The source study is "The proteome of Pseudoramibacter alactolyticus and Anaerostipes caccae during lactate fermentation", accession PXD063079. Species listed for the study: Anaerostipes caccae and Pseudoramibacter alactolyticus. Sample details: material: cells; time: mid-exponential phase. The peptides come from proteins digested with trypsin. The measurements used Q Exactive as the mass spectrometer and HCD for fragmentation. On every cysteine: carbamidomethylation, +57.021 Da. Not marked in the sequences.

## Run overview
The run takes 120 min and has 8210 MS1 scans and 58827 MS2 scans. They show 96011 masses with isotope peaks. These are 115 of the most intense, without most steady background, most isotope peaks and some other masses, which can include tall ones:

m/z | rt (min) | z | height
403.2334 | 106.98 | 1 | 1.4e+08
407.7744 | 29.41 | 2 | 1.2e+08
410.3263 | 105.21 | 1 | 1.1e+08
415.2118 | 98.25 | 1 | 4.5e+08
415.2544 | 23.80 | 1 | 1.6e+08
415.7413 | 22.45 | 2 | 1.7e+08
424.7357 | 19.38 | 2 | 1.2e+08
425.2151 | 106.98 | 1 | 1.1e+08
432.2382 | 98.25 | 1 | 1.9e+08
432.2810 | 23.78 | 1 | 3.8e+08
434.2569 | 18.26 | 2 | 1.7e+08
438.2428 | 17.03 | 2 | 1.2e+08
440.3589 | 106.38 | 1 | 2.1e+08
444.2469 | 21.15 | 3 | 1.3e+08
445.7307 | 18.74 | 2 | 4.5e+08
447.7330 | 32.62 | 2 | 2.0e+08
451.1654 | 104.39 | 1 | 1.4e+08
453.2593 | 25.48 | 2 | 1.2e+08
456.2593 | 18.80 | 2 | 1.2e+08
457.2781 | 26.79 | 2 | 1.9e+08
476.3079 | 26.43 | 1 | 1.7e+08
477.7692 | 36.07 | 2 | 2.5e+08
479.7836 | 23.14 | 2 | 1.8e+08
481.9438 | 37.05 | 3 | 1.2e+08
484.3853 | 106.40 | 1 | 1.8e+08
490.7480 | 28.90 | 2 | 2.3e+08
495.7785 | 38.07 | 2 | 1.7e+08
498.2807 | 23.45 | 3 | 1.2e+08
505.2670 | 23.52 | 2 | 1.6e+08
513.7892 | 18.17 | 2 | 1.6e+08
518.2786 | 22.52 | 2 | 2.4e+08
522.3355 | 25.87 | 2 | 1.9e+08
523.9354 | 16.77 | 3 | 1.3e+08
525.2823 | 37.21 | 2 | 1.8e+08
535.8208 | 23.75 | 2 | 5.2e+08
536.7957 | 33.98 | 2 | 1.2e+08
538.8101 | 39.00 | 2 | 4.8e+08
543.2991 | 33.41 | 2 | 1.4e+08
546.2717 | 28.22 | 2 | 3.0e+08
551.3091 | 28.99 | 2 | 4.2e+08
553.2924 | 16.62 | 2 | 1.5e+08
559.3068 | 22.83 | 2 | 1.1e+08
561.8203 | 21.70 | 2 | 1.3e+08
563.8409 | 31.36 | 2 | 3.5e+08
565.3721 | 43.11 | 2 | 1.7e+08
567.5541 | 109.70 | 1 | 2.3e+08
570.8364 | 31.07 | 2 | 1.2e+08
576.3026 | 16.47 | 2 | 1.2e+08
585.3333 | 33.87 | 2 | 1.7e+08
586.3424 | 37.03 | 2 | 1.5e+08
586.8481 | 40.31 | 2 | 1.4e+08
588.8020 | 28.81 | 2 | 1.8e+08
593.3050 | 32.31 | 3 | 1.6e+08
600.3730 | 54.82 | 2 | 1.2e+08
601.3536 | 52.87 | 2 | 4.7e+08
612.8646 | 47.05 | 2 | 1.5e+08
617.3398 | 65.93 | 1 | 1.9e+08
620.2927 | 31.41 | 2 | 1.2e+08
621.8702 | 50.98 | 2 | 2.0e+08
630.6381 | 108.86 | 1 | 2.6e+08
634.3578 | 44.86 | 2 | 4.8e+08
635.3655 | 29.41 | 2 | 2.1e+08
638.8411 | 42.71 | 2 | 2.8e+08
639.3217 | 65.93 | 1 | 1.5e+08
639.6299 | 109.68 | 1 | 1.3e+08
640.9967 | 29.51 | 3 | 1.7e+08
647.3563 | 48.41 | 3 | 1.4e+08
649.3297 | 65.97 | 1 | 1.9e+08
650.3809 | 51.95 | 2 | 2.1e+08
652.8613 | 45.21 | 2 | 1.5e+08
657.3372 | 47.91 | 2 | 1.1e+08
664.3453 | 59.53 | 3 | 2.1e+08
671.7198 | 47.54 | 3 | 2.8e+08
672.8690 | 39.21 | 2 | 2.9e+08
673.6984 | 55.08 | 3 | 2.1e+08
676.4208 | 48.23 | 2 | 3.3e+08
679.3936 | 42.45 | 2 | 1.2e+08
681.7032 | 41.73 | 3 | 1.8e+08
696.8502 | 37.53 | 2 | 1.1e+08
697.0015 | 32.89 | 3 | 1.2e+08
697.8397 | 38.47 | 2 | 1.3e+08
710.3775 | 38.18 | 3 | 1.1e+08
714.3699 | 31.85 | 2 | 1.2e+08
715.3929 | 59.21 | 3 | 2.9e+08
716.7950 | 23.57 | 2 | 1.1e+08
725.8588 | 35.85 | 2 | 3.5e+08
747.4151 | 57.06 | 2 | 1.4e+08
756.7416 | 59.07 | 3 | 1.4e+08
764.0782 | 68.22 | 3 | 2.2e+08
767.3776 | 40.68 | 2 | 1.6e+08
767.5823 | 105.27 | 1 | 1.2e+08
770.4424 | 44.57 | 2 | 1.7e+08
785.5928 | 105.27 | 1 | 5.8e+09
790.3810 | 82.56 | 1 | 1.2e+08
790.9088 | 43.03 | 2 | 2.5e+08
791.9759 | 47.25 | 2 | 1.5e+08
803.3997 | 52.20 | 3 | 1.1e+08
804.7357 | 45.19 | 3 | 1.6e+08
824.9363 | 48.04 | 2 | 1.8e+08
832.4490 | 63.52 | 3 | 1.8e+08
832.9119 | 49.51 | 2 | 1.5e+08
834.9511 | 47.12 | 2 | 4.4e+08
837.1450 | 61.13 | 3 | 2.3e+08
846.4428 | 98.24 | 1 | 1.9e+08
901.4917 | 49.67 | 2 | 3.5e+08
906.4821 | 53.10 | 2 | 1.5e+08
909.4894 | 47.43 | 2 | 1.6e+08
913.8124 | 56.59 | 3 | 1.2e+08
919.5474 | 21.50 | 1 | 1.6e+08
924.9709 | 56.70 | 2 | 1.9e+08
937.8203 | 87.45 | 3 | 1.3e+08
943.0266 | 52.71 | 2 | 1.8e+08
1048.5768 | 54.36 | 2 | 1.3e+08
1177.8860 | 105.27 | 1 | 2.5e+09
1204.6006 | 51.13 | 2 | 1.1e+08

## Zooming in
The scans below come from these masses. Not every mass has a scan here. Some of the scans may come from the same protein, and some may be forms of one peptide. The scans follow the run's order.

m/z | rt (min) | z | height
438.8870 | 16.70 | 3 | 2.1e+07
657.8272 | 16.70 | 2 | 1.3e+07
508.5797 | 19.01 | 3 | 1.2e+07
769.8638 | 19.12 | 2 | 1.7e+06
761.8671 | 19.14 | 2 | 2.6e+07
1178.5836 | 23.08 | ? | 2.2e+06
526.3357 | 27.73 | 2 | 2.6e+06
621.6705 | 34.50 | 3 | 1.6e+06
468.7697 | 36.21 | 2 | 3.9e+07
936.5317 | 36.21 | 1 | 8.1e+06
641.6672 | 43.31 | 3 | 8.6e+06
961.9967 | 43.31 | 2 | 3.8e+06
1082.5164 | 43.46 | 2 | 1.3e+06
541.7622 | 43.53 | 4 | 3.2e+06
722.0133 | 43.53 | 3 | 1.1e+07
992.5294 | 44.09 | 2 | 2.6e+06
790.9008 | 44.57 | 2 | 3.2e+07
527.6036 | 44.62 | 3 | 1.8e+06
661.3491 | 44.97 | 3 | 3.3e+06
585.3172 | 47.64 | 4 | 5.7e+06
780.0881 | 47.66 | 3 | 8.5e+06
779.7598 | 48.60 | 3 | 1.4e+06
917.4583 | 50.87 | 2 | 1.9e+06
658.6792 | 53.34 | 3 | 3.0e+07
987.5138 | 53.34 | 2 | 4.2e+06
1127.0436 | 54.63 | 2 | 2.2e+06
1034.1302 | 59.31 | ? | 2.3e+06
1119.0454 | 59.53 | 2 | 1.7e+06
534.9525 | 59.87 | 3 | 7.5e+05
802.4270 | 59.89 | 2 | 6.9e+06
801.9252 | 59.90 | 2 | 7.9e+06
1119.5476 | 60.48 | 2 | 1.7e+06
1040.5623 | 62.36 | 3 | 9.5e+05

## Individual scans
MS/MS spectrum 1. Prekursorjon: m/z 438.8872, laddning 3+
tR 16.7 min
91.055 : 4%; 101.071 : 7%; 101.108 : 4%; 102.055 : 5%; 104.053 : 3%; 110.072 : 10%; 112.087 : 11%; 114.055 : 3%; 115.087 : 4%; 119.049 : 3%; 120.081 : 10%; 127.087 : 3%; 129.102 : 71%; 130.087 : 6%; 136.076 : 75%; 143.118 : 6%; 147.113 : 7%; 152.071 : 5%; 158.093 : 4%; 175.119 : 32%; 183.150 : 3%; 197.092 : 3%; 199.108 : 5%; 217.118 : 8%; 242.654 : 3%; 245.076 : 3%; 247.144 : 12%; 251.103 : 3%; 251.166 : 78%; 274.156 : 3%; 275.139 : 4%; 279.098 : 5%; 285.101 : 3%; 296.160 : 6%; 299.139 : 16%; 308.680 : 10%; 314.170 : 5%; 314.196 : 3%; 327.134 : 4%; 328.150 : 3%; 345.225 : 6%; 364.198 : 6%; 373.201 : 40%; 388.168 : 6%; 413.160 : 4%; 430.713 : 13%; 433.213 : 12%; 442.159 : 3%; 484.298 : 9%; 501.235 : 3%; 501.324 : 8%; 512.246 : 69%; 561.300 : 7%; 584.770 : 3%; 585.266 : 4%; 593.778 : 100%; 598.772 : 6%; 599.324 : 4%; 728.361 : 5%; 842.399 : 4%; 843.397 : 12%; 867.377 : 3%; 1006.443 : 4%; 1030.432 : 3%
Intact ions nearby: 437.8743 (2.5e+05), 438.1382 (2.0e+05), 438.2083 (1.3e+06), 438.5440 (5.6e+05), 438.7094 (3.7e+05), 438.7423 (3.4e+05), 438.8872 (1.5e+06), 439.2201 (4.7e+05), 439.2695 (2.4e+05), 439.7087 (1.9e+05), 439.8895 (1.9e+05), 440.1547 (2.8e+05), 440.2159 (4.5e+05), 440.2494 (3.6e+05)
Potential peptides:
1. KYYDEDGIRR | almost certain
Matched peaks: 175.119 is y1 +R, 501.324 is y4 +GIR, 251.166 is y4++, 308.680 is y5++ +D, 373.201 is y6++ +E, 430.713 is y7++ +D, 512.246 is y8++ +Y, 593.778 is y9++ +Y, 158.093 is y1-NH3, 314.196 is y2-NH3, 484.298 is y4-NH3, 242.654 is y4-NH3++, 599.324 is y5-NH3, 364.198 is y6-H2O++, 843.397 is y7-NH3, 584.770 is y9-H2O++, 585.266 is y9-NH3++, 274.156 is b2-H2O, 275.139 is b2-NH3, 101.108 is a1, 433.213 is parent-NH3+++, 245.076 is DE internal, 251.103 is YD-CO internal, 279.098 is YD internal, 299.139 is YY-CO internal, 327.134 is YY internal, 442.159 is YYD internal, 102.055 is imm. E, 112.087 is imm. R-NH3, 136.076 is imm. Y

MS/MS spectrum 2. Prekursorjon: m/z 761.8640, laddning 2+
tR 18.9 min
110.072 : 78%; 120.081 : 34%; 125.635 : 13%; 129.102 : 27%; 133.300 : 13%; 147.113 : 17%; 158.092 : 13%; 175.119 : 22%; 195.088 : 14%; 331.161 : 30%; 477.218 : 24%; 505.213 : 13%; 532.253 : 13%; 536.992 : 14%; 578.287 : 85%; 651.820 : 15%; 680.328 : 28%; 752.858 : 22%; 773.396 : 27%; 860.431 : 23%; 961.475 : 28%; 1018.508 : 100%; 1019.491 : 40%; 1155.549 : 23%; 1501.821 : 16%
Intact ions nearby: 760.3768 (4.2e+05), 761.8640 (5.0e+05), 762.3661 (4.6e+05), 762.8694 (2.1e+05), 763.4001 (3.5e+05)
Potential peptides:
1. YGFHGTSHQFVSR | almost certain
Matched peaks: 175.119 is y1 +R, 773.396 is y6, 860.431 is y7 +S, 961.475 is y8 +T, 1018.508 is y9 +G, 1155.549 is y10 +H, 578.287 is y10++, 651.820 is y11++ +F, 680.328 is y12++ +G, 505.213 is b4, 158.092 is y1-NH3, 477.218 is a4, 752.858 is parent-H2O++, 195.088 is HG internal, 110.072 is imm. H, 120.081 is imm. F

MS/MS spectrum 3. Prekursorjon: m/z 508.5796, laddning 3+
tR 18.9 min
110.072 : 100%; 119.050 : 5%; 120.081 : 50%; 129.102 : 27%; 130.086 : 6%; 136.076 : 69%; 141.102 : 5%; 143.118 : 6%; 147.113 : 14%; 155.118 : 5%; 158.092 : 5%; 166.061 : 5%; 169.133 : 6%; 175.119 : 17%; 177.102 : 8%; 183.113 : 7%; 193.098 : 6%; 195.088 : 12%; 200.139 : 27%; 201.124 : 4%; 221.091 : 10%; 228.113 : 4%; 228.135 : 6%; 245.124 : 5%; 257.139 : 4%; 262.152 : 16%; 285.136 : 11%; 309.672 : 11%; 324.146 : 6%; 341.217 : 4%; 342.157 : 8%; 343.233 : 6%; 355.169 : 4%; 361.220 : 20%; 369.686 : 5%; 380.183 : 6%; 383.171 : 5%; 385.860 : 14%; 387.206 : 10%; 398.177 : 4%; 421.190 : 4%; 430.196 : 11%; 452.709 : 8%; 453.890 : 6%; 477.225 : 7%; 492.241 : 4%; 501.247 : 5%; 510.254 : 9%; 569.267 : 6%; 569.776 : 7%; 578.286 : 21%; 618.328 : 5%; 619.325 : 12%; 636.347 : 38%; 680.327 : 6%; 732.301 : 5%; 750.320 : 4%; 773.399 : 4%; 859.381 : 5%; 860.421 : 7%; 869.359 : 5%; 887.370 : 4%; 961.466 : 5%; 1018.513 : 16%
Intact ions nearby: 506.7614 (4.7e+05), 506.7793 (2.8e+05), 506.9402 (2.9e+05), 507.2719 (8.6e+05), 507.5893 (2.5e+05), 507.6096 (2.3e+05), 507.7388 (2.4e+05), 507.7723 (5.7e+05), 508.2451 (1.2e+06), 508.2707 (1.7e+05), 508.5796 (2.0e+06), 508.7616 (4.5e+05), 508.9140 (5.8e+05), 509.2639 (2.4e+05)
Potential peptides:
1. YGFHGTSHQFVSR selected as M+1 | almost certain
Matched peaks: 175.119 is y1 +R, 262.152 is y2 +S, 361.220 is y3 +V, 636.347 is y5 +QF, 773.399 is y6 +H, 387.206 is y6++, 860.421 is y7 +S, 961.466 is y8 +T, 1018.513 is y9 +G, 578.286 is y10++ +H, 385.860 is y10+++, 680.327 is y12++ +GF, 453.890 is y12+++, 221.091 is b2 +YG, 750.320 is b7, 887.370 is b8 +H, 158.092 is y1-NH3, 245.124 is y2-NH3, 618.328 is y5-H2O, 619.325 is y5-NH3, 309.672 is y5-H2O++, 501.247 is y9-NH3++, 569.776 is y10-NH3++, 732.301 is b7-H2O, 869.359 is b8-H2O, 193.098 is a2, 859.381 is a8, 195.088 is HG internal, 257.139 is FH-CO internal, 285.136 is FH internal, 342.157 is GFH internal, 110.072 is imm. H, 120.081 is imm. F, 136.076 is imm. Y

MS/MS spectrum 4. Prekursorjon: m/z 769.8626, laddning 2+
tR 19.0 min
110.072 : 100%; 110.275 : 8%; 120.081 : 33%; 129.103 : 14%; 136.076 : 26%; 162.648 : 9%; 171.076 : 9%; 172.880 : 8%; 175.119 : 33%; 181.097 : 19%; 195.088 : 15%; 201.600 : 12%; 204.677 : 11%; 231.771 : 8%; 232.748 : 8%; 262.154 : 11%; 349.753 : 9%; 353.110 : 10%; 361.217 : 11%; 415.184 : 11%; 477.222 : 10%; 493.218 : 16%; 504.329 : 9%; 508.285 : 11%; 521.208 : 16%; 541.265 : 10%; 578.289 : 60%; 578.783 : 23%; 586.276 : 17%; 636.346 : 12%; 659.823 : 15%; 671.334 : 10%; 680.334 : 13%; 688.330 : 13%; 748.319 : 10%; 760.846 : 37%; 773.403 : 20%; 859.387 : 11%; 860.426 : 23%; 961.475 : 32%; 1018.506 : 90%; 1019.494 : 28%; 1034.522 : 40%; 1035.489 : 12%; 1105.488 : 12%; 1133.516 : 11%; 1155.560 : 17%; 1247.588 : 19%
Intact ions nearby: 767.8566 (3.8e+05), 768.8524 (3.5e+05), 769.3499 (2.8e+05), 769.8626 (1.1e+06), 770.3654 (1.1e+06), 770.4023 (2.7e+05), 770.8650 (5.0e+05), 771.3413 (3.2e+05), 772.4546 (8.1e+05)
Potential peptides: unassigned

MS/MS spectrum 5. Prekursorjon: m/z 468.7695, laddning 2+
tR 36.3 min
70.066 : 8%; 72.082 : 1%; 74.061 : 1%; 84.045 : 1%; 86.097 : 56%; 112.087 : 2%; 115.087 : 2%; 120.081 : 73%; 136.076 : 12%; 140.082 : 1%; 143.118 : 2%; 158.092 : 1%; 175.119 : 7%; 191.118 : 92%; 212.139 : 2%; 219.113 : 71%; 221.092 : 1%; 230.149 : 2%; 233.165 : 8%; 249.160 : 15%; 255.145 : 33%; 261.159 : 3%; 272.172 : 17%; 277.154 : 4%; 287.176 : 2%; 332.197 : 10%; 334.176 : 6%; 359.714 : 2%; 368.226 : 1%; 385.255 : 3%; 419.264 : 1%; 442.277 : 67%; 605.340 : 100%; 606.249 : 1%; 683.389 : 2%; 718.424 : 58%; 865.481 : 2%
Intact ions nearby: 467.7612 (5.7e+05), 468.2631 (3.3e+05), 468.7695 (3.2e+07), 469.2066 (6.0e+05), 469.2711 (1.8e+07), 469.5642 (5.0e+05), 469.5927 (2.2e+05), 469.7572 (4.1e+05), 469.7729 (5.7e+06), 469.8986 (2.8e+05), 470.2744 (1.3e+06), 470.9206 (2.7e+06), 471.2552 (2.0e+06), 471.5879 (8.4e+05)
Potential peptides:
1. AFLYGIPR | almost certain
Matched peaks: 175.119 is y1 +R, 272.172 is y2 +P, 385.255 is y3 +I, 442.277 is y4 +G, 605.340 is y5 +Y, 718.424 is y6 +L, 359.714 is y6++, 219.113 is b2 +AF, 332.197 is b3 +L, 158.092 is y1-NH3, 255.145 is y2-NH3, 368.226 is y3-NH3, 191.118 is a2, 221.092 is YG internal, 233.165 is FL-CO internal, 249.160 is LY-CO internal, 261.159 is FL internal, 277.154 is LY internal, 334.176 is LYG internal, 70.066 is imm. P, 86.097 is imm. L/I, 112.087 is imm. R-NH3, 120.081 is imm. F, 136.076 is imm. Y

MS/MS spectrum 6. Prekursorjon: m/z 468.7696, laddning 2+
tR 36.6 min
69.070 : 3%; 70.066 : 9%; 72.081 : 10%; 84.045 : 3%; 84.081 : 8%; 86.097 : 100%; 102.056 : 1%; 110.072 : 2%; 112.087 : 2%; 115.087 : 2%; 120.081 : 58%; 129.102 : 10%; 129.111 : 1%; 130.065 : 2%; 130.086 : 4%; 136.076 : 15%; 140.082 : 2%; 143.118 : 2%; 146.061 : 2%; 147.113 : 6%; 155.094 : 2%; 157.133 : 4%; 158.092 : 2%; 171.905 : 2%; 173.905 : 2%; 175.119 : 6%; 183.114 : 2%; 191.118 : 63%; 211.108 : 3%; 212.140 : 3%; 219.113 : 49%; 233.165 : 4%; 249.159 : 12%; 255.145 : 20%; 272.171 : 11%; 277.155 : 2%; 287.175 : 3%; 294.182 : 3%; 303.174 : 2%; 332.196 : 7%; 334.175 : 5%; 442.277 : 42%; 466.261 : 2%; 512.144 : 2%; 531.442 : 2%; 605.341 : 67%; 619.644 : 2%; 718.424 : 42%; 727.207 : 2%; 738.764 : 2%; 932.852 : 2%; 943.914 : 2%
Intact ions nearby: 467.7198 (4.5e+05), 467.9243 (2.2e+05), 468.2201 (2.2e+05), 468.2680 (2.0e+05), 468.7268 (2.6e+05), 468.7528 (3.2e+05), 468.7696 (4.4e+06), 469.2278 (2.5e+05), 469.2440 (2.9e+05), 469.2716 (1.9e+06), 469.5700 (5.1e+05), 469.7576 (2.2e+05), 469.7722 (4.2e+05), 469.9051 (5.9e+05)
Same precursor as scan 5 and at about the same time. The peaks in common include scan 5's b2, b3, y1, y2, y4, y5 and y6.
Potential peptides:
1. AFLYGIPR | almost certain
Matched peaks: 175.119 is y1 +R, 272.171 is y2 +P, 442.277 is y4 +GI, 605.341 is y5 +Y, 303.174 is y5++, 718.424 is y6 +L, 219.113 is b2 +AF, 332.196 is b3 +L, 158.092 is y1-NH3, 255.145 is y2-NH3, 191.118 is a2, 249.159 is LY-CO internal, 277.155 is LY internal, 334.175 is LYG internal, 70.066 is imm. P, 86.097 is imm. L/I, 112.087 is imm. R-NH3, 120.081 is imm. F, 136.076 is imm. Y

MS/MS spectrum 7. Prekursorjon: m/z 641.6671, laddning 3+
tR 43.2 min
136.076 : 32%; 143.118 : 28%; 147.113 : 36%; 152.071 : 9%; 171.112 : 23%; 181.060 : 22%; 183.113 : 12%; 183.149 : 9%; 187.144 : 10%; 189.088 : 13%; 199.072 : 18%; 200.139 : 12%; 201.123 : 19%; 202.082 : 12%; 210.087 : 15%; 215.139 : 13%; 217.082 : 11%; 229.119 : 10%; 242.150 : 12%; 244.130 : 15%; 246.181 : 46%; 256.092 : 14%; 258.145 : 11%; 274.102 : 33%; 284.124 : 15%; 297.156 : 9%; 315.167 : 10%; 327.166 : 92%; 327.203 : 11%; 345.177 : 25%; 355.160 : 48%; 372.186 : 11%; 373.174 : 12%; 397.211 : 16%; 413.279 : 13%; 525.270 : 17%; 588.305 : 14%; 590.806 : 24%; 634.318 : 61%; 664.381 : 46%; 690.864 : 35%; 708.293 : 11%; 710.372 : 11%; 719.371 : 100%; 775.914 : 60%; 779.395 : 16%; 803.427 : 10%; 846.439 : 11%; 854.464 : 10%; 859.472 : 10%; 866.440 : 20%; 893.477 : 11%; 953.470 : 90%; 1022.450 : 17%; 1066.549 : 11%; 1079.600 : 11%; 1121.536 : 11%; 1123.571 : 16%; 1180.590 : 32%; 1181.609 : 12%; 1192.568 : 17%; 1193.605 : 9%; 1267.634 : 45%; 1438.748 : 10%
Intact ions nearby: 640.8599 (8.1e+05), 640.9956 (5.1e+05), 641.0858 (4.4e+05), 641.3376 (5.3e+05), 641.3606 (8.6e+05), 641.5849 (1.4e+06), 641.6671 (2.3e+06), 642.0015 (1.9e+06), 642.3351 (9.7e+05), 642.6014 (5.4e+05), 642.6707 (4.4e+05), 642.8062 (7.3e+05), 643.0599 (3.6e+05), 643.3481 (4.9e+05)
Potential peptides:
1. ESGVLGLSGGISSDFRDVK | almost certain
Matched peaks: 147.113 is y1 +K, 246.181 is y2 +V, 664.381 is y5 +FRD, 779.395 is y6 +D, 866.440 is y7 +S, 953.470 is y8 +S, 1066.549 is y9 +I, 1123.571 is y10 +G, 1180.590 is y11 +G, 590.806 is y11++, 1267.634 is y12 +S, 634.318 is y12++, 690.864 is y13++ +L, 719.371 is y14++ +G, 775.914 is y15++ +L, 217.082 is b2 +ES, 274.102 is b3 +G, 373.174 is b4 +V, 710.372 is y14-H2O++, 199.072 is b2-H2O, 256.092 is b3-H2O, 355.160 is b4-H2O, 525.270 is b6-H2O, 189.088 is a2, 345.177 is a4, 143.118 is LG-CO internal, 171.112 is LG internal, 183.113 is LS-H2O internal, 201.123 is LS internal, 202.082 is SGG internal, 244.130 is SGV internal, 258.145 is GLS internal, 315.167 is GLSG internal, 327.203 is GVLG internal

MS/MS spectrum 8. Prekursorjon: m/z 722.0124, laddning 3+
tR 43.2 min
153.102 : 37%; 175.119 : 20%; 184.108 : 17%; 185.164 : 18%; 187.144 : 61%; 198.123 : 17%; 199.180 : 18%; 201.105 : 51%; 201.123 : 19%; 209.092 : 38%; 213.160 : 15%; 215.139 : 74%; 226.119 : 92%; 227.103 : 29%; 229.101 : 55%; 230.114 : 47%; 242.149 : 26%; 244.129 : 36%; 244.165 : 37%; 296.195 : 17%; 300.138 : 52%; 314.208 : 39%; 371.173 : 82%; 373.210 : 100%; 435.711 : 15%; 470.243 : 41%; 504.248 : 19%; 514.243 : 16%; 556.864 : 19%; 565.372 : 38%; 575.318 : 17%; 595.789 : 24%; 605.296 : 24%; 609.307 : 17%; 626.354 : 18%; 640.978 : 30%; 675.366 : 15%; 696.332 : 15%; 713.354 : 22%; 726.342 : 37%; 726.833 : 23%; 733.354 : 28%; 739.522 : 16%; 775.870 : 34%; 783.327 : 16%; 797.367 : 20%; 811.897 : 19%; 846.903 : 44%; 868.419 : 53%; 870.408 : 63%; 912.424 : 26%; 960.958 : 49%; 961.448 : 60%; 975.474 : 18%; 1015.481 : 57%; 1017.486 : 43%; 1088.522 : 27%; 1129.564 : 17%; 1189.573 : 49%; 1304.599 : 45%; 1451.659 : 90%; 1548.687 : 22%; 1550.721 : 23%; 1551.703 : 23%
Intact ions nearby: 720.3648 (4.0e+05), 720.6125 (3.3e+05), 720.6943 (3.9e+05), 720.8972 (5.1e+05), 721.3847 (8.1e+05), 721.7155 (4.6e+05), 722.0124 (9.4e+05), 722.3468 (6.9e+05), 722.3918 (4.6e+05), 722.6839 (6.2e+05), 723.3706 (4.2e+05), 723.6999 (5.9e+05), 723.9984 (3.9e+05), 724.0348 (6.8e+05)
Potential peptides:
1. DKPMAAVFDTAFHQTMPEK | almost certain
Matched peaks: 373.210 is y3 +PEK, 504.248 is y4 +M, 605.296 is y5 +T, 733.354 is y6 +Q, 870.408 is y7 +H, 435.711 is y7++, 1017.486 is y8 +F, 1088.522 is y9 +A, 1189.573 is y10 +T, 1304.599 is y11 +D, 1451.659 is y12 +F, 726.342 is y12++, 1550.721 is y13 +V, 775.870 is y13++, 846.903 is y15++ +AA, 912.424 is y16++ +M, 960.958 is y17++ +P, 244.129 is b2 +DK, 713.354 is b7, 975.474 is b9 +FD, 226.119 is b2-H2O, 227.103 is b2-NH3, 696.332 is b7-NH3, 201.105 is PM-CO internal, 229.101 is PM internal, 230.114 is QT internal, 242.149 is AAV internal, 300.138 is PMA internal, 371.173 is PMAA internal, 470.243 is PMAAV internal, 514.243 is FHQT internal

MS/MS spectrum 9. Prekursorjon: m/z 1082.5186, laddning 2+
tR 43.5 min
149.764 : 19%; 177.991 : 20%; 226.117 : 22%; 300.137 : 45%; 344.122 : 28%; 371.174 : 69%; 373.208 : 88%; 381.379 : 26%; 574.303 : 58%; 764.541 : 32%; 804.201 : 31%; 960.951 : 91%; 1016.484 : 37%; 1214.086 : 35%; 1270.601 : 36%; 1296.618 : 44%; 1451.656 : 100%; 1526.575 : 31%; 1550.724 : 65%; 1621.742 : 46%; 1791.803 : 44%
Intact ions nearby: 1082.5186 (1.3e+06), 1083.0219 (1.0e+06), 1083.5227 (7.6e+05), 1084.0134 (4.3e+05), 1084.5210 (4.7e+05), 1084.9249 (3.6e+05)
The same neutral mass as scan 8, in a different charge state and at about the same time. The peaks in common include that scan's y3, y12, y13 and y17++.
Potential peptides:
1. DKPMAAVFDTAFHQTMPEK | highly likely
Matched peaks: 373.208 is y3 +PEK, 1451.656 is y12, 1550.724 is y13 +V, 1621.742 is y14 +A, 960.951 is y17++ +PMA, 1791.803 is b16, 1016.484 is y18-NH3++, 226.117 is b2-H2O, 300.137 is PMA internal, 371.174 is PMAA internal

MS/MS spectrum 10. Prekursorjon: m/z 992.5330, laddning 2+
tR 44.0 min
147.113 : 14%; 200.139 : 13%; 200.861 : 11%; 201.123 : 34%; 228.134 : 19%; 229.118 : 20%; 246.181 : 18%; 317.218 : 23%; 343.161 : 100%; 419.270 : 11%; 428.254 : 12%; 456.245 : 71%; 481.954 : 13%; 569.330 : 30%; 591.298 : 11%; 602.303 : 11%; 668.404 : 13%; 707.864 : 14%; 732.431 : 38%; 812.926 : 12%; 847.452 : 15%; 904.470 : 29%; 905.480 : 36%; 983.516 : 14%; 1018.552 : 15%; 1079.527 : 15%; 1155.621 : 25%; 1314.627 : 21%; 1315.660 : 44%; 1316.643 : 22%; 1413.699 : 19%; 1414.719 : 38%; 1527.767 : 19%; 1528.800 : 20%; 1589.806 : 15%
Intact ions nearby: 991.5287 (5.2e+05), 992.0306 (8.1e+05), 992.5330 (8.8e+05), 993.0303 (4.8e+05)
Potential peptides:
1. DINIIVCHLGN(deam)GASVTAVK selected as M+2 | highly likely
Matched peaks: 147.113 is y1 +K, 246.181 is y2 +V, 317.218 is y3 +A, 732.431 is y8, 847.452 is y9 +N(deam), 904.470 is y10 +G, 1413.699 is y14, 229.118 is b2 +DI, 343.161 is b3 +N, 456.245 is b4 +I, 569.330 is b5 +I, 668.404 is b6 +V, 201.123 is a2, 200.139 is IN-CO internal, 228.134 is IN internal, 905.480 is y10 M+1

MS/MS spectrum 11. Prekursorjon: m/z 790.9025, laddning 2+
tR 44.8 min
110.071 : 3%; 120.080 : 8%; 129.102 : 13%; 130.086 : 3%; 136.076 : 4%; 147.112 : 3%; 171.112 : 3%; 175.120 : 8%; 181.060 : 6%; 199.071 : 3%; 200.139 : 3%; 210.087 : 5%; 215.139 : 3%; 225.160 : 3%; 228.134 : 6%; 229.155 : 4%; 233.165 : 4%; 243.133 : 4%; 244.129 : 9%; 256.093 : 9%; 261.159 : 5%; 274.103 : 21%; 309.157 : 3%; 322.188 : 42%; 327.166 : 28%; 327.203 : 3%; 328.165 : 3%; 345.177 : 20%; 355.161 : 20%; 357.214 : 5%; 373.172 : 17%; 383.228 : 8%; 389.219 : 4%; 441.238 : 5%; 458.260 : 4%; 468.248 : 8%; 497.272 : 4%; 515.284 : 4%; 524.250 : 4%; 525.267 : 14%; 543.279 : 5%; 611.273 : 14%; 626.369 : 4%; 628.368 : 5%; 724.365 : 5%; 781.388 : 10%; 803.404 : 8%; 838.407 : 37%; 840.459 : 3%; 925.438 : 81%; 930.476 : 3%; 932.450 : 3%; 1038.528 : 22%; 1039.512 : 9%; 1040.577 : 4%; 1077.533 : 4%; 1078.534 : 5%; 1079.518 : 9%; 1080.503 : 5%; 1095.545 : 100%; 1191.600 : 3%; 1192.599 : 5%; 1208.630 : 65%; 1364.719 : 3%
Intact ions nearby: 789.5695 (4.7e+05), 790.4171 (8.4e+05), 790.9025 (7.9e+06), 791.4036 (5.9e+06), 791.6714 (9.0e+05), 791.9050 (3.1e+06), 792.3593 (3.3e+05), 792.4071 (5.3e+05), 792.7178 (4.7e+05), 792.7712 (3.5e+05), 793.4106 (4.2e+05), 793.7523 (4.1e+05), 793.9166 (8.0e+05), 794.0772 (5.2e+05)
Against scan 7, this peptide measures about 342.19 Da lighter. Shared peaks include that scan's b3 and b4. Moved by the same mass: that scan's y5 to 322.188 (y2 here), y7 to 524.250 (y4 here), y9 to 724.365 (y6 here), y10 to 781.388 (y7 here), y11 to 838.407 (y8 here).
Potential peptides:
1. ESGVLGLSGGISSDFR | almost certain
Matched peaks: 175.120 is y1 +R, 322.188 is y2 +F, 524.250 is y4 +SD, 724.365 is y6 +IS, 781.388 is y7 +G, 838.407 is y8 +G, 925.438 is y9 +S, 1038.528 is y10 +L, 1095.545 is y11 +G, 1208.630 is y12 +L, 1364.719 is y14 +GV, 274.103 is b3 +ESG, 373.172 is b4 +V, 543.279 is b6 +LG, 1077.533 is y11-H2O, 1191.600 is y12-NH3, 199.071 is b2-H2O, 256.093 is b3-H2O, 355.161 is b4-H2O, 468.248 is b5-H2O, 525.267 is b6-H2O, 345.177 is a4, 515.284 is a6, 171.112 is LG internal, 228.134 is GGI internal, 244.129 is SGV internal, 327.203 is GVLG internal, 357.214 is SGVL internal, 120.080 is imm. F

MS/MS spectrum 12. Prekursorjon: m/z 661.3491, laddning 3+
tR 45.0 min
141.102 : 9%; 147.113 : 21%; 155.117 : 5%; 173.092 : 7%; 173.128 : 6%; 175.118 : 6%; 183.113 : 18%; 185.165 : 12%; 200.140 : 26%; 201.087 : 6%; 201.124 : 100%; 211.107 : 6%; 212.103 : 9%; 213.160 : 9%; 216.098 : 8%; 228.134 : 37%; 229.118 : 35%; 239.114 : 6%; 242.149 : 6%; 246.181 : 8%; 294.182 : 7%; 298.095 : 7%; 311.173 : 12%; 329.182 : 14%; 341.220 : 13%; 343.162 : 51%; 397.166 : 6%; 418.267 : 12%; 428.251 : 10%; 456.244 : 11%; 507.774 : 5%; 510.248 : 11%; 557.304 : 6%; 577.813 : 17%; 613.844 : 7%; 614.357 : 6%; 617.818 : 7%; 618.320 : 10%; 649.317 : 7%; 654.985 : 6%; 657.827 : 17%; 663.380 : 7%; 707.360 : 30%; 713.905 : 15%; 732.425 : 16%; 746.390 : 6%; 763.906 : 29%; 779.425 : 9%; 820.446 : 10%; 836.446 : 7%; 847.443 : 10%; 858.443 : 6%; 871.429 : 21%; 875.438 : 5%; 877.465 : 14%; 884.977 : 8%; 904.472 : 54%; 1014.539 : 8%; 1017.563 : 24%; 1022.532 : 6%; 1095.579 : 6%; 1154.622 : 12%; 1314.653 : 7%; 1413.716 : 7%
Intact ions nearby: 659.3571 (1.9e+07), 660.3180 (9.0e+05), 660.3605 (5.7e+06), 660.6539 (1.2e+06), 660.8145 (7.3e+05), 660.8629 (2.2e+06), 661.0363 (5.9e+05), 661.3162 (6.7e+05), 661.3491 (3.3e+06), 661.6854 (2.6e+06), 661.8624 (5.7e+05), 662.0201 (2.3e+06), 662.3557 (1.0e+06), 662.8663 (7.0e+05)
Potential peptides:
1. DINIIVCHLGN(deam)GASVTAVK | almost certain
Matched peaks: 147.113 is y1 +K, 246.181 is y2 +V, 418.267 is y4 +TA, 732.425 is y8, 847.443 is y9 +N(deam), 904.472 is y10 +G, 1017.563 is y11 +L, 1154.622 is y12 +H, 577.813 is y12++, 1314.653 is y13 +C, 657.827 is y13++, 1413.716 is y14 +V, 707.360 is y14++, 763.906 is y15++ +I, 820.446 is y16++ +I, 877.465 is y17++ +N, 229.118 is b2 +DI, 343.162 is b3 +N, 456.244 is b4 +I, 649.317 is y13-NH3++, 211.107 is b2-H2O, 201.124 is a2, 428.251 is a4, 173.092 is TA internal, 185.165 is IV-CO internal, 200.140 is IN-CO internal, 213.160 is IV internal, 216.098 is GAS internal, 228.134 is IN internal, 298.095 is CH internal, 341.220 is INI internal, 397.166 is VCH internal, 510.248 is IVCH internal

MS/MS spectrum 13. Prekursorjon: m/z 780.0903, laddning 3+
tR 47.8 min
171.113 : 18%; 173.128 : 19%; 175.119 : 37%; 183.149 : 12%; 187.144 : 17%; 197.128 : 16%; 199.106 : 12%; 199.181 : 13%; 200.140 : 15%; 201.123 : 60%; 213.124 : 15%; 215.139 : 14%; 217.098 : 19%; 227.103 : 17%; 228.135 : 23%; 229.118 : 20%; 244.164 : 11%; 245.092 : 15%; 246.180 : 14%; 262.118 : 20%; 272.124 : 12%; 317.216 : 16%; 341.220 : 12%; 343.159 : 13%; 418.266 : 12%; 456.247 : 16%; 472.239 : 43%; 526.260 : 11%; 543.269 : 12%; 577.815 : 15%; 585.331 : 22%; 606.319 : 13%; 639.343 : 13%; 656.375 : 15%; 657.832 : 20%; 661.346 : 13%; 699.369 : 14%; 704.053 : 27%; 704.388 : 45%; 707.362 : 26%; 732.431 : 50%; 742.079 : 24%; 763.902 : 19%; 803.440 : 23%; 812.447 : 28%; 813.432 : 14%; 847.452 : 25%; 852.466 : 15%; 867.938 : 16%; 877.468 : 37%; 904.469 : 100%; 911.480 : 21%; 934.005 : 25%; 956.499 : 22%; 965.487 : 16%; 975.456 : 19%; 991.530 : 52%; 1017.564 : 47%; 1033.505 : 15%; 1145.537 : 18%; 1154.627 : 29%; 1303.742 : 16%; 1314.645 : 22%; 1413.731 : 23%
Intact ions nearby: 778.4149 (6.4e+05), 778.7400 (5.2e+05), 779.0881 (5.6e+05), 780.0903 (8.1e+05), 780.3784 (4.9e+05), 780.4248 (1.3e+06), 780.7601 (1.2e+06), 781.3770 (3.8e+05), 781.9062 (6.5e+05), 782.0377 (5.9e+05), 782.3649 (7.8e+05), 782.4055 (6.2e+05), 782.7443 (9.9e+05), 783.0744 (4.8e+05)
Compared with scan 12, this peptide measures about 356.22 Da heavier. The peaks in common include scan 12's y12, y12++, y13, y13++, y14, y14++, y15++ and y17++.
Potential peptides:
1. DIKDINIIVCHLGN(deam)GASVTAVK | almost certain
Matched peaks: 246.180 is y2 +VK, 317.216 is y3 +A, 418.266 is y4 +T, 732.431 is y8, 847.452 is y9 +N(deam), 904.469 is y10 +G, 1017.564 is y11 +L, 1154.627 is y12 +H, 577.815 is y12++, 1314.645 is y13 +C, 657.832 is y13++, 1413.731 is y14 +V, 707.362 is y14++, 763.902 is y15++ +I, 877.468 is y17++ +NI, 934.005 is y18++ +I, 991.530 is y19++ +D, 704.053 is y20+++ +K, 229.118 is b2 +DI, 472.239 is b4 +KD, 585.331 is b5 +I, 699.369 is b6 +N, 812.447 is b7 +I, 661.346 is b11++, 867.938 is b16++, 911.480 is b17++ +S, 201.123 is a2, 171.113 is LG internal, 200.140 is IN-CO internal, 228.135 is IN internal, 341.220 is INI internal, 343.159 is DIN internal, 456.247 is DINI internal, 704.388 is y20+++ M+1

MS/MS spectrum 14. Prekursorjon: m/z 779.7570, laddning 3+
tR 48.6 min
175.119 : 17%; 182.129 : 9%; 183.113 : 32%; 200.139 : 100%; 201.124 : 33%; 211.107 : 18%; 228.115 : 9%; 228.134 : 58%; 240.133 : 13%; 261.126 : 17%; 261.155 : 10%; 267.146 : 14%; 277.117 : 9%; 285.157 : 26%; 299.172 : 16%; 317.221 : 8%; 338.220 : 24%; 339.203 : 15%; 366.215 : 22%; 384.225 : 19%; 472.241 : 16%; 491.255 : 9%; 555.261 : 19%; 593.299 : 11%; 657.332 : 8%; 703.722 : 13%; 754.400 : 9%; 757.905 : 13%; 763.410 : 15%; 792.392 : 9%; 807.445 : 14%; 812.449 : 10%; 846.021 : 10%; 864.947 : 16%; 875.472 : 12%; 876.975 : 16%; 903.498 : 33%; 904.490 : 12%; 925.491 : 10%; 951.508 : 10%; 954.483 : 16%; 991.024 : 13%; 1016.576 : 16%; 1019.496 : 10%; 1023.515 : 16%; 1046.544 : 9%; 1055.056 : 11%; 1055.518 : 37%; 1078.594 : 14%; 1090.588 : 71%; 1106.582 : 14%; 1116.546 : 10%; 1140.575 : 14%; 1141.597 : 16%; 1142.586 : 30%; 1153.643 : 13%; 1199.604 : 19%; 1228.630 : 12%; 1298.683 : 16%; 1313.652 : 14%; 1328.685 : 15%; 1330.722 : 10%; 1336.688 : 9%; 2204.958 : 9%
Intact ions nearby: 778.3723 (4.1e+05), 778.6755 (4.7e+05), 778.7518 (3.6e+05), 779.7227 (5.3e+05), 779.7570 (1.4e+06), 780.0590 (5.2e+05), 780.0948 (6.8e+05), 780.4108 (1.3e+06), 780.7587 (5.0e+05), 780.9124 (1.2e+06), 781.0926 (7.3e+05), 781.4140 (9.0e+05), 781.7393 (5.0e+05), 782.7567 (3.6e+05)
Against scan 13, the neutral mass is about 1.00 Da lighter. Recurring here: scan 13's b4, b7 and y3. Moved by the same mass, divided by the ion's charge: that scan's y11 to 1016.576, y12 to 1153.643, y13 to 1313.652, y13++ to 657.332, y15++ to 763.410.
Potential peptides:
1. DIKDINIIVCHLGNGASVTAVK | highly likely
Matched peaks: 317.221 is y3 +AVK, 903.498 is y10, 1016.576 is y11 +L, 1153.643 is y12 +H, 1313.652 is y13 +C, 657.332 is y13++, 763.410 is y15++ +IV, 876.975 is y17++ +NI, 991.024 is y19++ +DI, 703.722 is y20+++ +K, 472.241 is b4, 812.449 is b7 +INI, 1046.544 is b20++, 754.400 is y15-H2O++, 211.107 is b2-H2O, 339.203 is b3-H2O, 951.508 is b18-H2O++, 201.124 is a2, 285.157 is LGN internal

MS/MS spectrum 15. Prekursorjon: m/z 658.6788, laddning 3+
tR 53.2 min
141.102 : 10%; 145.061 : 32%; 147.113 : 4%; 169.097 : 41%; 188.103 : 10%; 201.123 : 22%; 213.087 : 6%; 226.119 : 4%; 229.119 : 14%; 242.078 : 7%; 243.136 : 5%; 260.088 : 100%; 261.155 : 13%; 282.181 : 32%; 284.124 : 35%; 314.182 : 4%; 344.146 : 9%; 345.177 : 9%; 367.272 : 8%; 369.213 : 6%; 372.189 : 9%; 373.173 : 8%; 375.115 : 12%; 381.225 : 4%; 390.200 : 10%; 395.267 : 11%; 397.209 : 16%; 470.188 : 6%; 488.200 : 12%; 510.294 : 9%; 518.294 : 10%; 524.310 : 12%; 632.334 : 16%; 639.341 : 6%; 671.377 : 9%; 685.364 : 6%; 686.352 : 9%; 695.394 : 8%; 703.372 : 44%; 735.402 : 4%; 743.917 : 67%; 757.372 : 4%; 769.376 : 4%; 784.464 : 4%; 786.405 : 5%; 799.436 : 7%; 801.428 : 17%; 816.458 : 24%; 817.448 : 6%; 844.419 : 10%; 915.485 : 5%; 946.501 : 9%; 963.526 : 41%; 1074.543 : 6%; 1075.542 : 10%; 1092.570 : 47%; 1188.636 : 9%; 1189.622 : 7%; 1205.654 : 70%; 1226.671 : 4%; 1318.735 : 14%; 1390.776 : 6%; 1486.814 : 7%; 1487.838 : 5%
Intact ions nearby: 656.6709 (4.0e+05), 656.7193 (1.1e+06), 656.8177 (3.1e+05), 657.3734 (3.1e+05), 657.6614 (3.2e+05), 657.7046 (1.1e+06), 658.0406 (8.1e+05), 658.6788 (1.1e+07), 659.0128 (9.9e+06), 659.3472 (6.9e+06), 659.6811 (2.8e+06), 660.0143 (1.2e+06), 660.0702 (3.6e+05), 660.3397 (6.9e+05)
Potential peptides:
1. SGDLDPAILEFIANKENK | almost certain
Matched peaks: 147.113 is y1 +K, 261.155 is y2 +N, 390.200 is y3 +E, 518.294 is y4 +K, 632.334 is y5 +N, 703.372 is y6 +A, 816.458 is y7 +I, 963.526 is y8 +F, 1092.570 is y9 +E, 1205.654 is y10 +L, 1318.735 is y11 +I, 695.394 is y12++ +A, 1486.814 is y13 +P, 743.917 is y13++, 801.428 is y14++ +D, 915.485 is y16++ +DL, 145.061 is b2 +SG, 260.088 is b3 +D, 373.173 is b4 +L, 488.200 is b5 +D, 769.376 is b8 +PAI, 372.189 is y3-H2O, 685.364 is y6-H2O, 686.352 is y6-NH3, 799.436 is y7-NH3, 946.501 is y8-NH3, 1075.542 is y9-NH3, 1188.636 is y10-NH3, 735.402 is y13-NH3++, 242.078 is b3-H2O, 470.188 is b5-H2O, 345.177 is a4, 141.102 is PA-CO internal, 169.097 is PA internal, 201.123 is DL-CO internal, 213.087 is DP internal, 229.119 is DL internal, 243.136 is LE internal, 282.181 is PAI internal, 284.124 is DPA internal, 314.182 is ANK internal, 344.146 is DLD internal, 395.267 is PAIL internal, 397.209 is LDPA internal, 524.310 is PAILE internal, 671.377 is PAILEF internal

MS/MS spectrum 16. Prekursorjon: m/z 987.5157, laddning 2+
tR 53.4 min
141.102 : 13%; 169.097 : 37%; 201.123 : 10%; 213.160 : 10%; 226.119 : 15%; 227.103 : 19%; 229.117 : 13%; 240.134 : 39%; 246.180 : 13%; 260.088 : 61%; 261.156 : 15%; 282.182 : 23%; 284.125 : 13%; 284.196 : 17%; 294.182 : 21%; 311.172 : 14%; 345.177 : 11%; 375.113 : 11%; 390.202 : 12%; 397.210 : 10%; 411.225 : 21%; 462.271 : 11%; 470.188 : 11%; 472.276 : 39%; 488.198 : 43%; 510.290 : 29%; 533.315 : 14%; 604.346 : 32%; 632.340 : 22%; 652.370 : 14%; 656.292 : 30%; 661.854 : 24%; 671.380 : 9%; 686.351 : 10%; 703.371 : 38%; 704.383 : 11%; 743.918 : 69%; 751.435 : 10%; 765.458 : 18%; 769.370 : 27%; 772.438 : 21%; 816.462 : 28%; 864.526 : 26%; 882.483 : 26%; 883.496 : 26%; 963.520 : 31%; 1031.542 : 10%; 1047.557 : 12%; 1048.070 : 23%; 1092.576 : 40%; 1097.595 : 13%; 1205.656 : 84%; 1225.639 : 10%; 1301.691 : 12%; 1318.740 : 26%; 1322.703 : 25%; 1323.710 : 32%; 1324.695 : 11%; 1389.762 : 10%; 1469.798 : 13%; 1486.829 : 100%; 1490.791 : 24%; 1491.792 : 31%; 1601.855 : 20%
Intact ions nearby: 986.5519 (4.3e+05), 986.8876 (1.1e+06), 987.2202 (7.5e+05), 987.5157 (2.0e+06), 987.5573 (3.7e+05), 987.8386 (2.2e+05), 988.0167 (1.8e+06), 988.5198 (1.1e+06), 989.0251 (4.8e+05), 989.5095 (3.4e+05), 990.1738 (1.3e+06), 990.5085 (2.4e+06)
Same neutral mass as scan 15, in a different charge state and at about the same time. Shared peaks include that scan's y6, y7, y8, y9, y10, y11, y13 and y13++.
Potential peptides:
1. SGDLDPAILEFIANKENK | almost certain
Matched peaks: 261.156 is y2 +NK, 390.202 is y3 +E, 632.340 is y5 +NK, 703.371 is y6 +A, 816.462 is y7 +I, 963.520 is y8 +F, 1092.576 is y9 +E, 1205.656 is y10 +L, 1318.740 is y11 +I, 1389.762 is y12 +A, 1486.829 is y13 +P, 743.918 is y13++, 1601.855 is y14 +D, 260.088 is b3 +SGD, 488.198 is b5 +LD, 656.292 is b7 +PA, 769.370 is b8 +I, 686.351 is y6-NH3, 1301.691 is y11-NH3, 1469.798 is y13-NH3, 470.188 is b5-H2O, 1324.695 is b13-H2O, 141.102 is PA-CO internal, 169.097 is PA internal, 201.123 is DL-CO internal, 229.117 is DL internal, 282.182 is PAI internal, 284.125 is DPA internal, 397.210 is LDPA internal, 671.380 is PAILEF internal

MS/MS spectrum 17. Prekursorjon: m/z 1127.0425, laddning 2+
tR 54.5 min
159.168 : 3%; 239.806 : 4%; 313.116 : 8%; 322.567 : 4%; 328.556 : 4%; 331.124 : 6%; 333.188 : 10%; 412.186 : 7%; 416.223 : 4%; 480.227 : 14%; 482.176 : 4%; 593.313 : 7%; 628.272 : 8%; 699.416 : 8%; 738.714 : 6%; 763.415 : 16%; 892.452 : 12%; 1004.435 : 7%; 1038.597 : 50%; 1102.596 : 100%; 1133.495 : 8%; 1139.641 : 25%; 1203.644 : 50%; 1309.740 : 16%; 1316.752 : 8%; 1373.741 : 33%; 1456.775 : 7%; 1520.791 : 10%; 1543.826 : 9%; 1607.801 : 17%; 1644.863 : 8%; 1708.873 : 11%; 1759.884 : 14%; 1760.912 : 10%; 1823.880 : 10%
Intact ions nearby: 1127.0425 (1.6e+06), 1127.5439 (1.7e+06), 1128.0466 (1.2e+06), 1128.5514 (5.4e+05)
Potential peptides:
1. GGESVDTSM(ox)GLTPLEGLIM(ox)GTR | almost certain
Matched peaks: 333.188 is y3 +GTR, 480.227 is y4 +M(ox), 593.313 is y5 +I, 763.415 is y7 +GL, 892.452 is y8 +E, 1102.596 is y10 +PL, 1203.644 is y11 +T, 1373.741 is y13 +GL, 1520.791 is y14 +M(ox), 1607.801 is y15 +S, 1708.873 is y16 +T, 1823.880 is y17 +D, 331.124 is b4, 416.223 is y4-CH4SO, 699.416 is y7-CH4SO, 1038.597 is y10-CH4SO, 1139.641 is y11-CH4SO, 1543.826 is y15-CH4SO, 1644.863 is y16-CH4SO, 1759.884 is y17-CH4SO, 313.116 is b4-H2O, 412.186 is b5-H2O, 1133.495 is b12-H2O

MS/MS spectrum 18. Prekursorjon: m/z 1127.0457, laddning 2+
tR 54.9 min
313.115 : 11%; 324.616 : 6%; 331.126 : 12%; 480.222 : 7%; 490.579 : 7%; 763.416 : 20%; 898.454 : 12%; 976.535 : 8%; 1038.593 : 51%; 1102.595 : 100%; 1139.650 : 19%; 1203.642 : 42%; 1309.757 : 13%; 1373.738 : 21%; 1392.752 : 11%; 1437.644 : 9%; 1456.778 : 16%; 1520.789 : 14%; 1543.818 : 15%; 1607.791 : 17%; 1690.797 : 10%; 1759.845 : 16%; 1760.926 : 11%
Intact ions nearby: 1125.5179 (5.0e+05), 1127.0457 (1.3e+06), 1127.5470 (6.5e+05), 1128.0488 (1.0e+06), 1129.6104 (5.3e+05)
The same precursor as scan 17 and at about the same time. Shared peaks include scan 17's b4, y4, y7, y10, y11, y13, y14 and y15.
Potential peptides:
1. GGESVDTSM(ox)GLTPLEGLIM(ox)GTR | highly likely
Matched peaks: 480.222 is y4, 763.416 is y7 +GLI, 1102.595 is y10 +PLE, 1203.642 is y11 +T, 1373.738 is y13 +GL, 1520.789 is y14 +M(ox), 1607.791 is y15 +S, 331.126 is b4, 1038.593 is y10-CH4SO, 1139.650 is y11-CH4SO, 1309.757 is y13-CH4SO, 1456.778 is y14-CH4SO, 1543.818 is y15-CH4SO, 313.115 is b4-H2O

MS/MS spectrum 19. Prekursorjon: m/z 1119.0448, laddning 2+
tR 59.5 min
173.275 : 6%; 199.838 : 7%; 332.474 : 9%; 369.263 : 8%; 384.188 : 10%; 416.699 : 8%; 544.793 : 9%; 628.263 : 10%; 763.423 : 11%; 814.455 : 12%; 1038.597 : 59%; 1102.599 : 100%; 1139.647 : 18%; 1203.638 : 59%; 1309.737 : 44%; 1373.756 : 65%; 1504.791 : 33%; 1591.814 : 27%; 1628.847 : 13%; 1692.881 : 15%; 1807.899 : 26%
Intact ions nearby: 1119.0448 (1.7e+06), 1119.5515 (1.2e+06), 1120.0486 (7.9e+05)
Relative to scan 17, the neutral mass is about 16.00 Da lighter. The peaks in common include scan 17's y7, y10, y11 and y13. Moved by the same mass: that scan's y14 to 1504.791, y15 to 1591.814, y16 to 1692.881, y17 to 1807.899.
Potential peptides:
1. GGESVDTSMGLTPLEGLIM(ox)GTR | highly likely
Matched peaks: 763.423 is y7, 1102.599 is y10 +PLE, 1203.638 is y11 +T, 1373.756 is y13 +GL, 1504.791 is y14 +M, 1591.814 is y15 +S, 1692.881 is y16 +T, 1807.899 is y17 +D, 1038.597 is y10-CH4SO, 1139.647 is y11-CH4SO, 628.263 is b7-H2O

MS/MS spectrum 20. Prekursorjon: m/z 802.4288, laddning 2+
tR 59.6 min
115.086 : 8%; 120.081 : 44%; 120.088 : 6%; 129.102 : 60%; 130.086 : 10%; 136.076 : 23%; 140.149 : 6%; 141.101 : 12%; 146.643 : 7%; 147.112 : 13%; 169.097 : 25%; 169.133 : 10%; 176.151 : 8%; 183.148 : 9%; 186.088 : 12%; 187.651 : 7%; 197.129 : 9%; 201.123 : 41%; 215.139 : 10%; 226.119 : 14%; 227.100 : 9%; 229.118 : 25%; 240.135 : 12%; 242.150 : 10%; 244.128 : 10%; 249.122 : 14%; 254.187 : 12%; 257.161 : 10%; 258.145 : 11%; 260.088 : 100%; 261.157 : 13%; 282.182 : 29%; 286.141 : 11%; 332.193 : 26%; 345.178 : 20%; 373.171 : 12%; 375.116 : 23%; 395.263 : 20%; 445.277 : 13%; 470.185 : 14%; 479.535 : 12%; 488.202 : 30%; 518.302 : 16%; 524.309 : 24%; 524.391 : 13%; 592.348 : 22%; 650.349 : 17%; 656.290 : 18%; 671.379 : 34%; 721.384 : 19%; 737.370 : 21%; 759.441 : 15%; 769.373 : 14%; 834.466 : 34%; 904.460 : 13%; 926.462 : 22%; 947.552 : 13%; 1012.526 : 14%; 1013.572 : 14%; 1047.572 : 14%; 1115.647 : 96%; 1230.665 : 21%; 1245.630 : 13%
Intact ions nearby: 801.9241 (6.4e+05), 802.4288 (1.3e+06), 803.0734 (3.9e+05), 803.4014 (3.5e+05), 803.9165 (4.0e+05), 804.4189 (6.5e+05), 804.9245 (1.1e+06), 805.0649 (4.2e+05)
Potential peptides:
1. SGDLDPAILEFIANK selected as M+1 | almost certain
Matched peaks: 147.112 is y1 +K, 261.157 is y2 +N, 332.193 is y3 +A, 445.277 is y4 +I, 592.348 is y5 +F, 721.384 is y6 +E, 834.466 is y7 +L, 947.552 is y8 +I, 1115.647 is y10 +PA, 1230.665 is y11 +D, 260.088 is b3 +SGD, 373.171 is b4 +L, 488.202 is b5 +D, 656.290 is b7 +PA, 769.373 is b8 +I, 129.102 is y1-H2O, 130.086 is y1-NH3, 244.128 is y2-NH3, 470.185 is b5-H2O, 345.178 is a4, 141.101 is PA-CO internal, 169.097 is PA internal, 186.088 is AN internal, 201.123 is DL-CO internal, 229.118 is DL internal, 282.182 is PAI internal, 286.141 is GDL internal, 395.263 is PAIL internal, 524.309 is PAILE internal, 671.379 is PAILEF internal, 120.081 is imm. F

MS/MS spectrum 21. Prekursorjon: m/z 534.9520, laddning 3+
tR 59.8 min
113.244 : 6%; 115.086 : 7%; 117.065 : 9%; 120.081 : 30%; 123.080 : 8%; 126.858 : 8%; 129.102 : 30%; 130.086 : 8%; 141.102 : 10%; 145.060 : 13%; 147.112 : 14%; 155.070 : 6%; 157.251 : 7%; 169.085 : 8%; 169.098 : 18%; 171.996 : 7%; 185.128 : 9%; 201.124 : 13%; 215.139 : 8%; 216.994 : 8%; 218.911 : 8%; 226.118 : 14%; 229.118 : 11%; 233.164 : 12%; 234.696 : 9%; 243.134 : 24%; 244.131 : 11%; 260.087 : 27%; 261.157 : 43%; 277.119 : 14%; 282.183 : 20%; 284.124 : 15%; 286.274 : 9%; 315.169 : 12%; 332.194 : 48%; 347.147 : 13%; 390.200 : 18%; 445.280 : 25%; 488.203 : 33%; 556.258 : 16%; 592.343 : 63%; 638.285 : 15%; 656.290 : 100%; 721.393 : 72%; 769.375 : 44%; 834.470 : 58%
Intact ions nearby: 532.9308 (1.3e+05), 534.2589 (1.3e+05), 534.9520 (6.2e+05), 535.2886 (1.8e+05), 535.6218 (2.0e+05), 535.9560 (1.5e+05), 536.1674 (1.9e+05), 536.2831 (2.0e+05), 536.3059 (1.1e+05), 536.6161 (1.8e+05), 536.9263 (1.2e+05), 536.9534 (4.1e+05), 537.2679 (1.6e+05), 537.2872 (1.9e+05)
Against scan 15, the neutral mass is about 371.18 Da lighter. The peaks in common include that scan's b2, b3, b5, b8, y1 and y2. Moved by the same mass: that scan's y6 to 332.194 (y3 here), y7 to 445.280 (y4 here), y8 to 592.343 (y5 here), y9 to 721.393 (y6 here), y10 to 834.470 (y7 here).
Potential peptides:
1. SGDLDPAILEFIANK | almost certain
Matched peaks: 147.112 is y1 +K, 261.157 is y2 +N, 332.194 is y3 +A, 445.280 is y4 +I, 592.343 is y5 +F, 721.393 is y6 +E, 834.470 is y7 +L, 145.060 is b2 +SG, 260.087 is b3 +D, 488.203 is b5 +LD, 656.290 is b7 +PA, 769.375 is b8 +I, 129.102 is y1-H2O, 130.086 is y1-NH3, 244.131 is y2-NH3, 315.169 is y3-NH3, 638.285 is b7-H2O, 117.065 is a2, 141.102 is PA-CO internal, 169.098 is PA internal, 185.128 is AI internal, 201.124 is DL-CO internal, 215.139 is LE-CO internal, 229.118 is DL internal, 243.134 is LE internal, 277.119 is EF internal, 282.183 is PAI internal, 284.124 is DPA internal, 390.200 is LEF internal, 120.081 is imm. F

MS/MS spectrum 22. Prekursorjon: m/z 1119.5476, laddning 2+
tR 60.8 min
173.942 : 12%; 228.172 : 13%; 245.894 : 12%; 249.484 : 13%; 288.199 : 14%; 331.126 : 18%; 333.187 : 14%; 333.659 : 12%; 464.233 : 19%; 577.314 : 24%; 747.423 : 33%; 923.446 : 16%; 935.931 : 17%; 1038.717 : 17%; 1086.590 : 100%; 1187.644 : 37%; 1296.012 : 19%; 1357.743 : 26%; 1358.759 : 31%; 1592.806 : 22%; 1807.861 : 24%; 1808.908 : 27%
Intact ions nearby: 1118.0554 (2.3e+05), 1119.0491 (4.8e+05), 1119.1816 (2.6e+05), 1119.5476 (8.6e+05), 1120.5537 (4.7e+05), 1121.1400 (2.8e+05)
Potential peptides:
1. GGESVDTSM(ox)GLTPLEGLIMGTR selected as M+1 | highly likely
Matched peaks: 333.187 is y3 +GTR, 464.233 is y4 +M, 577.314 is y5 +I, 747.423 is y7 +GL, 1086.590 is y10 +PLE, 1187.644 is y11 +T, 1357.743 is y13 +GL, 1807.861 is y17, 331.126 is b4

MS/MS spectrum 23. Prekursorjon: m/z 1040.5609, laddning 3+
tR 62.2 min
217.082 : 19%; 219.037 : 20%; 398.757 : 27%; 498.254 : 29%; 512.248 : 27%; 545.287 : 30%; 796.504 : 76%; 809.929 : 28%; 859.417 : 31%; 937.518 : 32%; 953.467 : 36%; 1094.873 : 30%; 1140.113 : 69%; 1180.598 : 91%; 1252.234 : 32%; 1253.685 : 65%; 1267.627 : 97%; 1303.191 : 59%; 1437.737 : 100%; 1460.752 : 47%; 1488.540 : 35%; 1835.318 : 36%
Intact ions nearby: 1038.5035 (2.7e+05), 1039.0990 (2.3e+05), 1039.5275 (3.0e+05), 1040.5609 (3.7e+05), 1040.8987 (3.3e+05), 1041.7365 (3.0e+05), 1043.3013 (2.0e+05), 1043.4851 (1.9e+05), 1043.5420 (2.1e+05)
Relative to scan 7, the neutral mass is about 1196.68 Da heavier. Shared peaks include that scan's y8, y11 and y12.
Potential peptides:
1. TVSEVVNILNKESGVLGLSGGISSDFRDVK | about even
Matched peaks: 953.467 is y8, 1180.598 is y11 +GGI, 1267.627 is y12 +S, 1437.737 is y14 +GL, 498.254 is b5-H2O, 937.518 is b9-H2O

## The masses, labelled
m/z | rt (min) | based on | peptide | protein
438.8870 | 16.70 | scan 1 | KYYDEDGIRR | ackA
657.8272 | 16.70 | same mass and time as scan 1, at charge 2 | KYYDEDGIRR | ackA
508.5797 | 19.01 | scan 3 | YGFHGTSHQFVSR selected as M+1 | ackA
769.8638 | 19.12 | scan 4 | unlabelled | -
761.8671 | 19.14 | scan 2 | YGFHGTSHQFVSR | ackA
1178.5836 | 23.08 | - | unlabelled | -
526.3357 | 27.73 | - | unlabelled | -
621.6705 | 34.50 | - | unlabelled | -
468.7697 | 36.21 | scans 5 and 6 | AFLYGIPR | ackA
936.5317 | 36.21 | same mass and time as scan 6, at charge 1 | AFLYGIPR | ackA
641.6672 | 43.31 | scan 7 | ESGVLGLSGGISSDFRDVK | ackA
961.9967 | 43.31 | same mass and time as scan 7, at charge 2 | ESGVLGLSGGISSDFRDVK | ackA
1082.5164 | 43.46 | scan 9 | DKPMAAVFDTAFHQTMPEK | ackA
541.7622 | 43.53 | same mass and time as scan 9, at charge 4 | DKPMAAVFDTAFHQTMPEK | ackA
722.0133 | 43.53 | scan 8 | DKPMAAVFDTAFHQTMPEK | ackA
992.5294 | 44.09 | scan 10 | DINIIVCHLGN(deam)GASVTAVK selected as M+2 | ackA
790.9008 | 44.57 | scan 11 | ESGVLGLSGGISSDFR | ackA
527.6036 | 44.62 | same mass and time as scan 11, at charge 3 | ESGVLGLSGGISSDFR | ackA
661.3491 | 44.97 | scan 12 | DINIIVCHLGN(deam)GASVTAVK | ackA
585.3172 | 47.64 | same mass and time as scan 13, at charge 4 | DIKDINIIVCHLGN(deam)GASVTAVK | ackA
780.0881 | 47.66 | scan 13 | DIKDINIIVCHLGN(deam)GASVTAVK | ackA
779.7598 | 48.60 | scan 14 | DIKDINIIVCHLGNGASVTAVK | ackA
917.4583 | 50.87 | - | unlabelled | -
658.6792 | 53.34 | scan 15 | SGDLDPAILEFIANKENK | ackA
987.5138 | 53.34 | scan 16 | SGDLDPAILEFIANKENK | ackA
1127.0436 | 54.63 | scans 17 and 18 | GGESVDTSM(ox)GLTPLEGLIM(ox)GTR | ackA
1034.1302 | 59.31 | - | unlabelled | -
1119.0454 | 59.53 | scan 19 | GGESVDTSMGLTPLEGLIM(ox)GTR | ackA
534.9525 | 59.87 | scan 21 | SGDLDPAILEFIANK | ackA
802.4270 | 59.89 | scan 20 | SGDLDPAILEFIANK selected as M+1 | ackA
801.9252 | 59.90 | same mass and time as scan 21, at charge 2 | SGDLDPAILEFIANK | ackA
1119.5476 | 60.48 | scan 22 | GGESVDTSM(ox)GLTPLEGLIMGTR selected as M+1 | ackA
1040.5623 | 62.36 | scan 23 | TVSEVVNILNKESGVLGLSGGISSDFRDVK (uncertain) | ackA, if the peptide is right

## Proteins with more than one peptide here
- Scans 1, 2, 3, 5, 6, 7, 8, 9, 10, 11, 12, 13, 14, 15, 16, 17, 18, 19, 20, 21 and 22: 11 peptides of Acetate kinase (ackA, B0M9X0, Anaerostipes caccae). These scans cover residues 141-190, 199-260 and 272-290 of its 399 residues. Scan 23 may belong here too.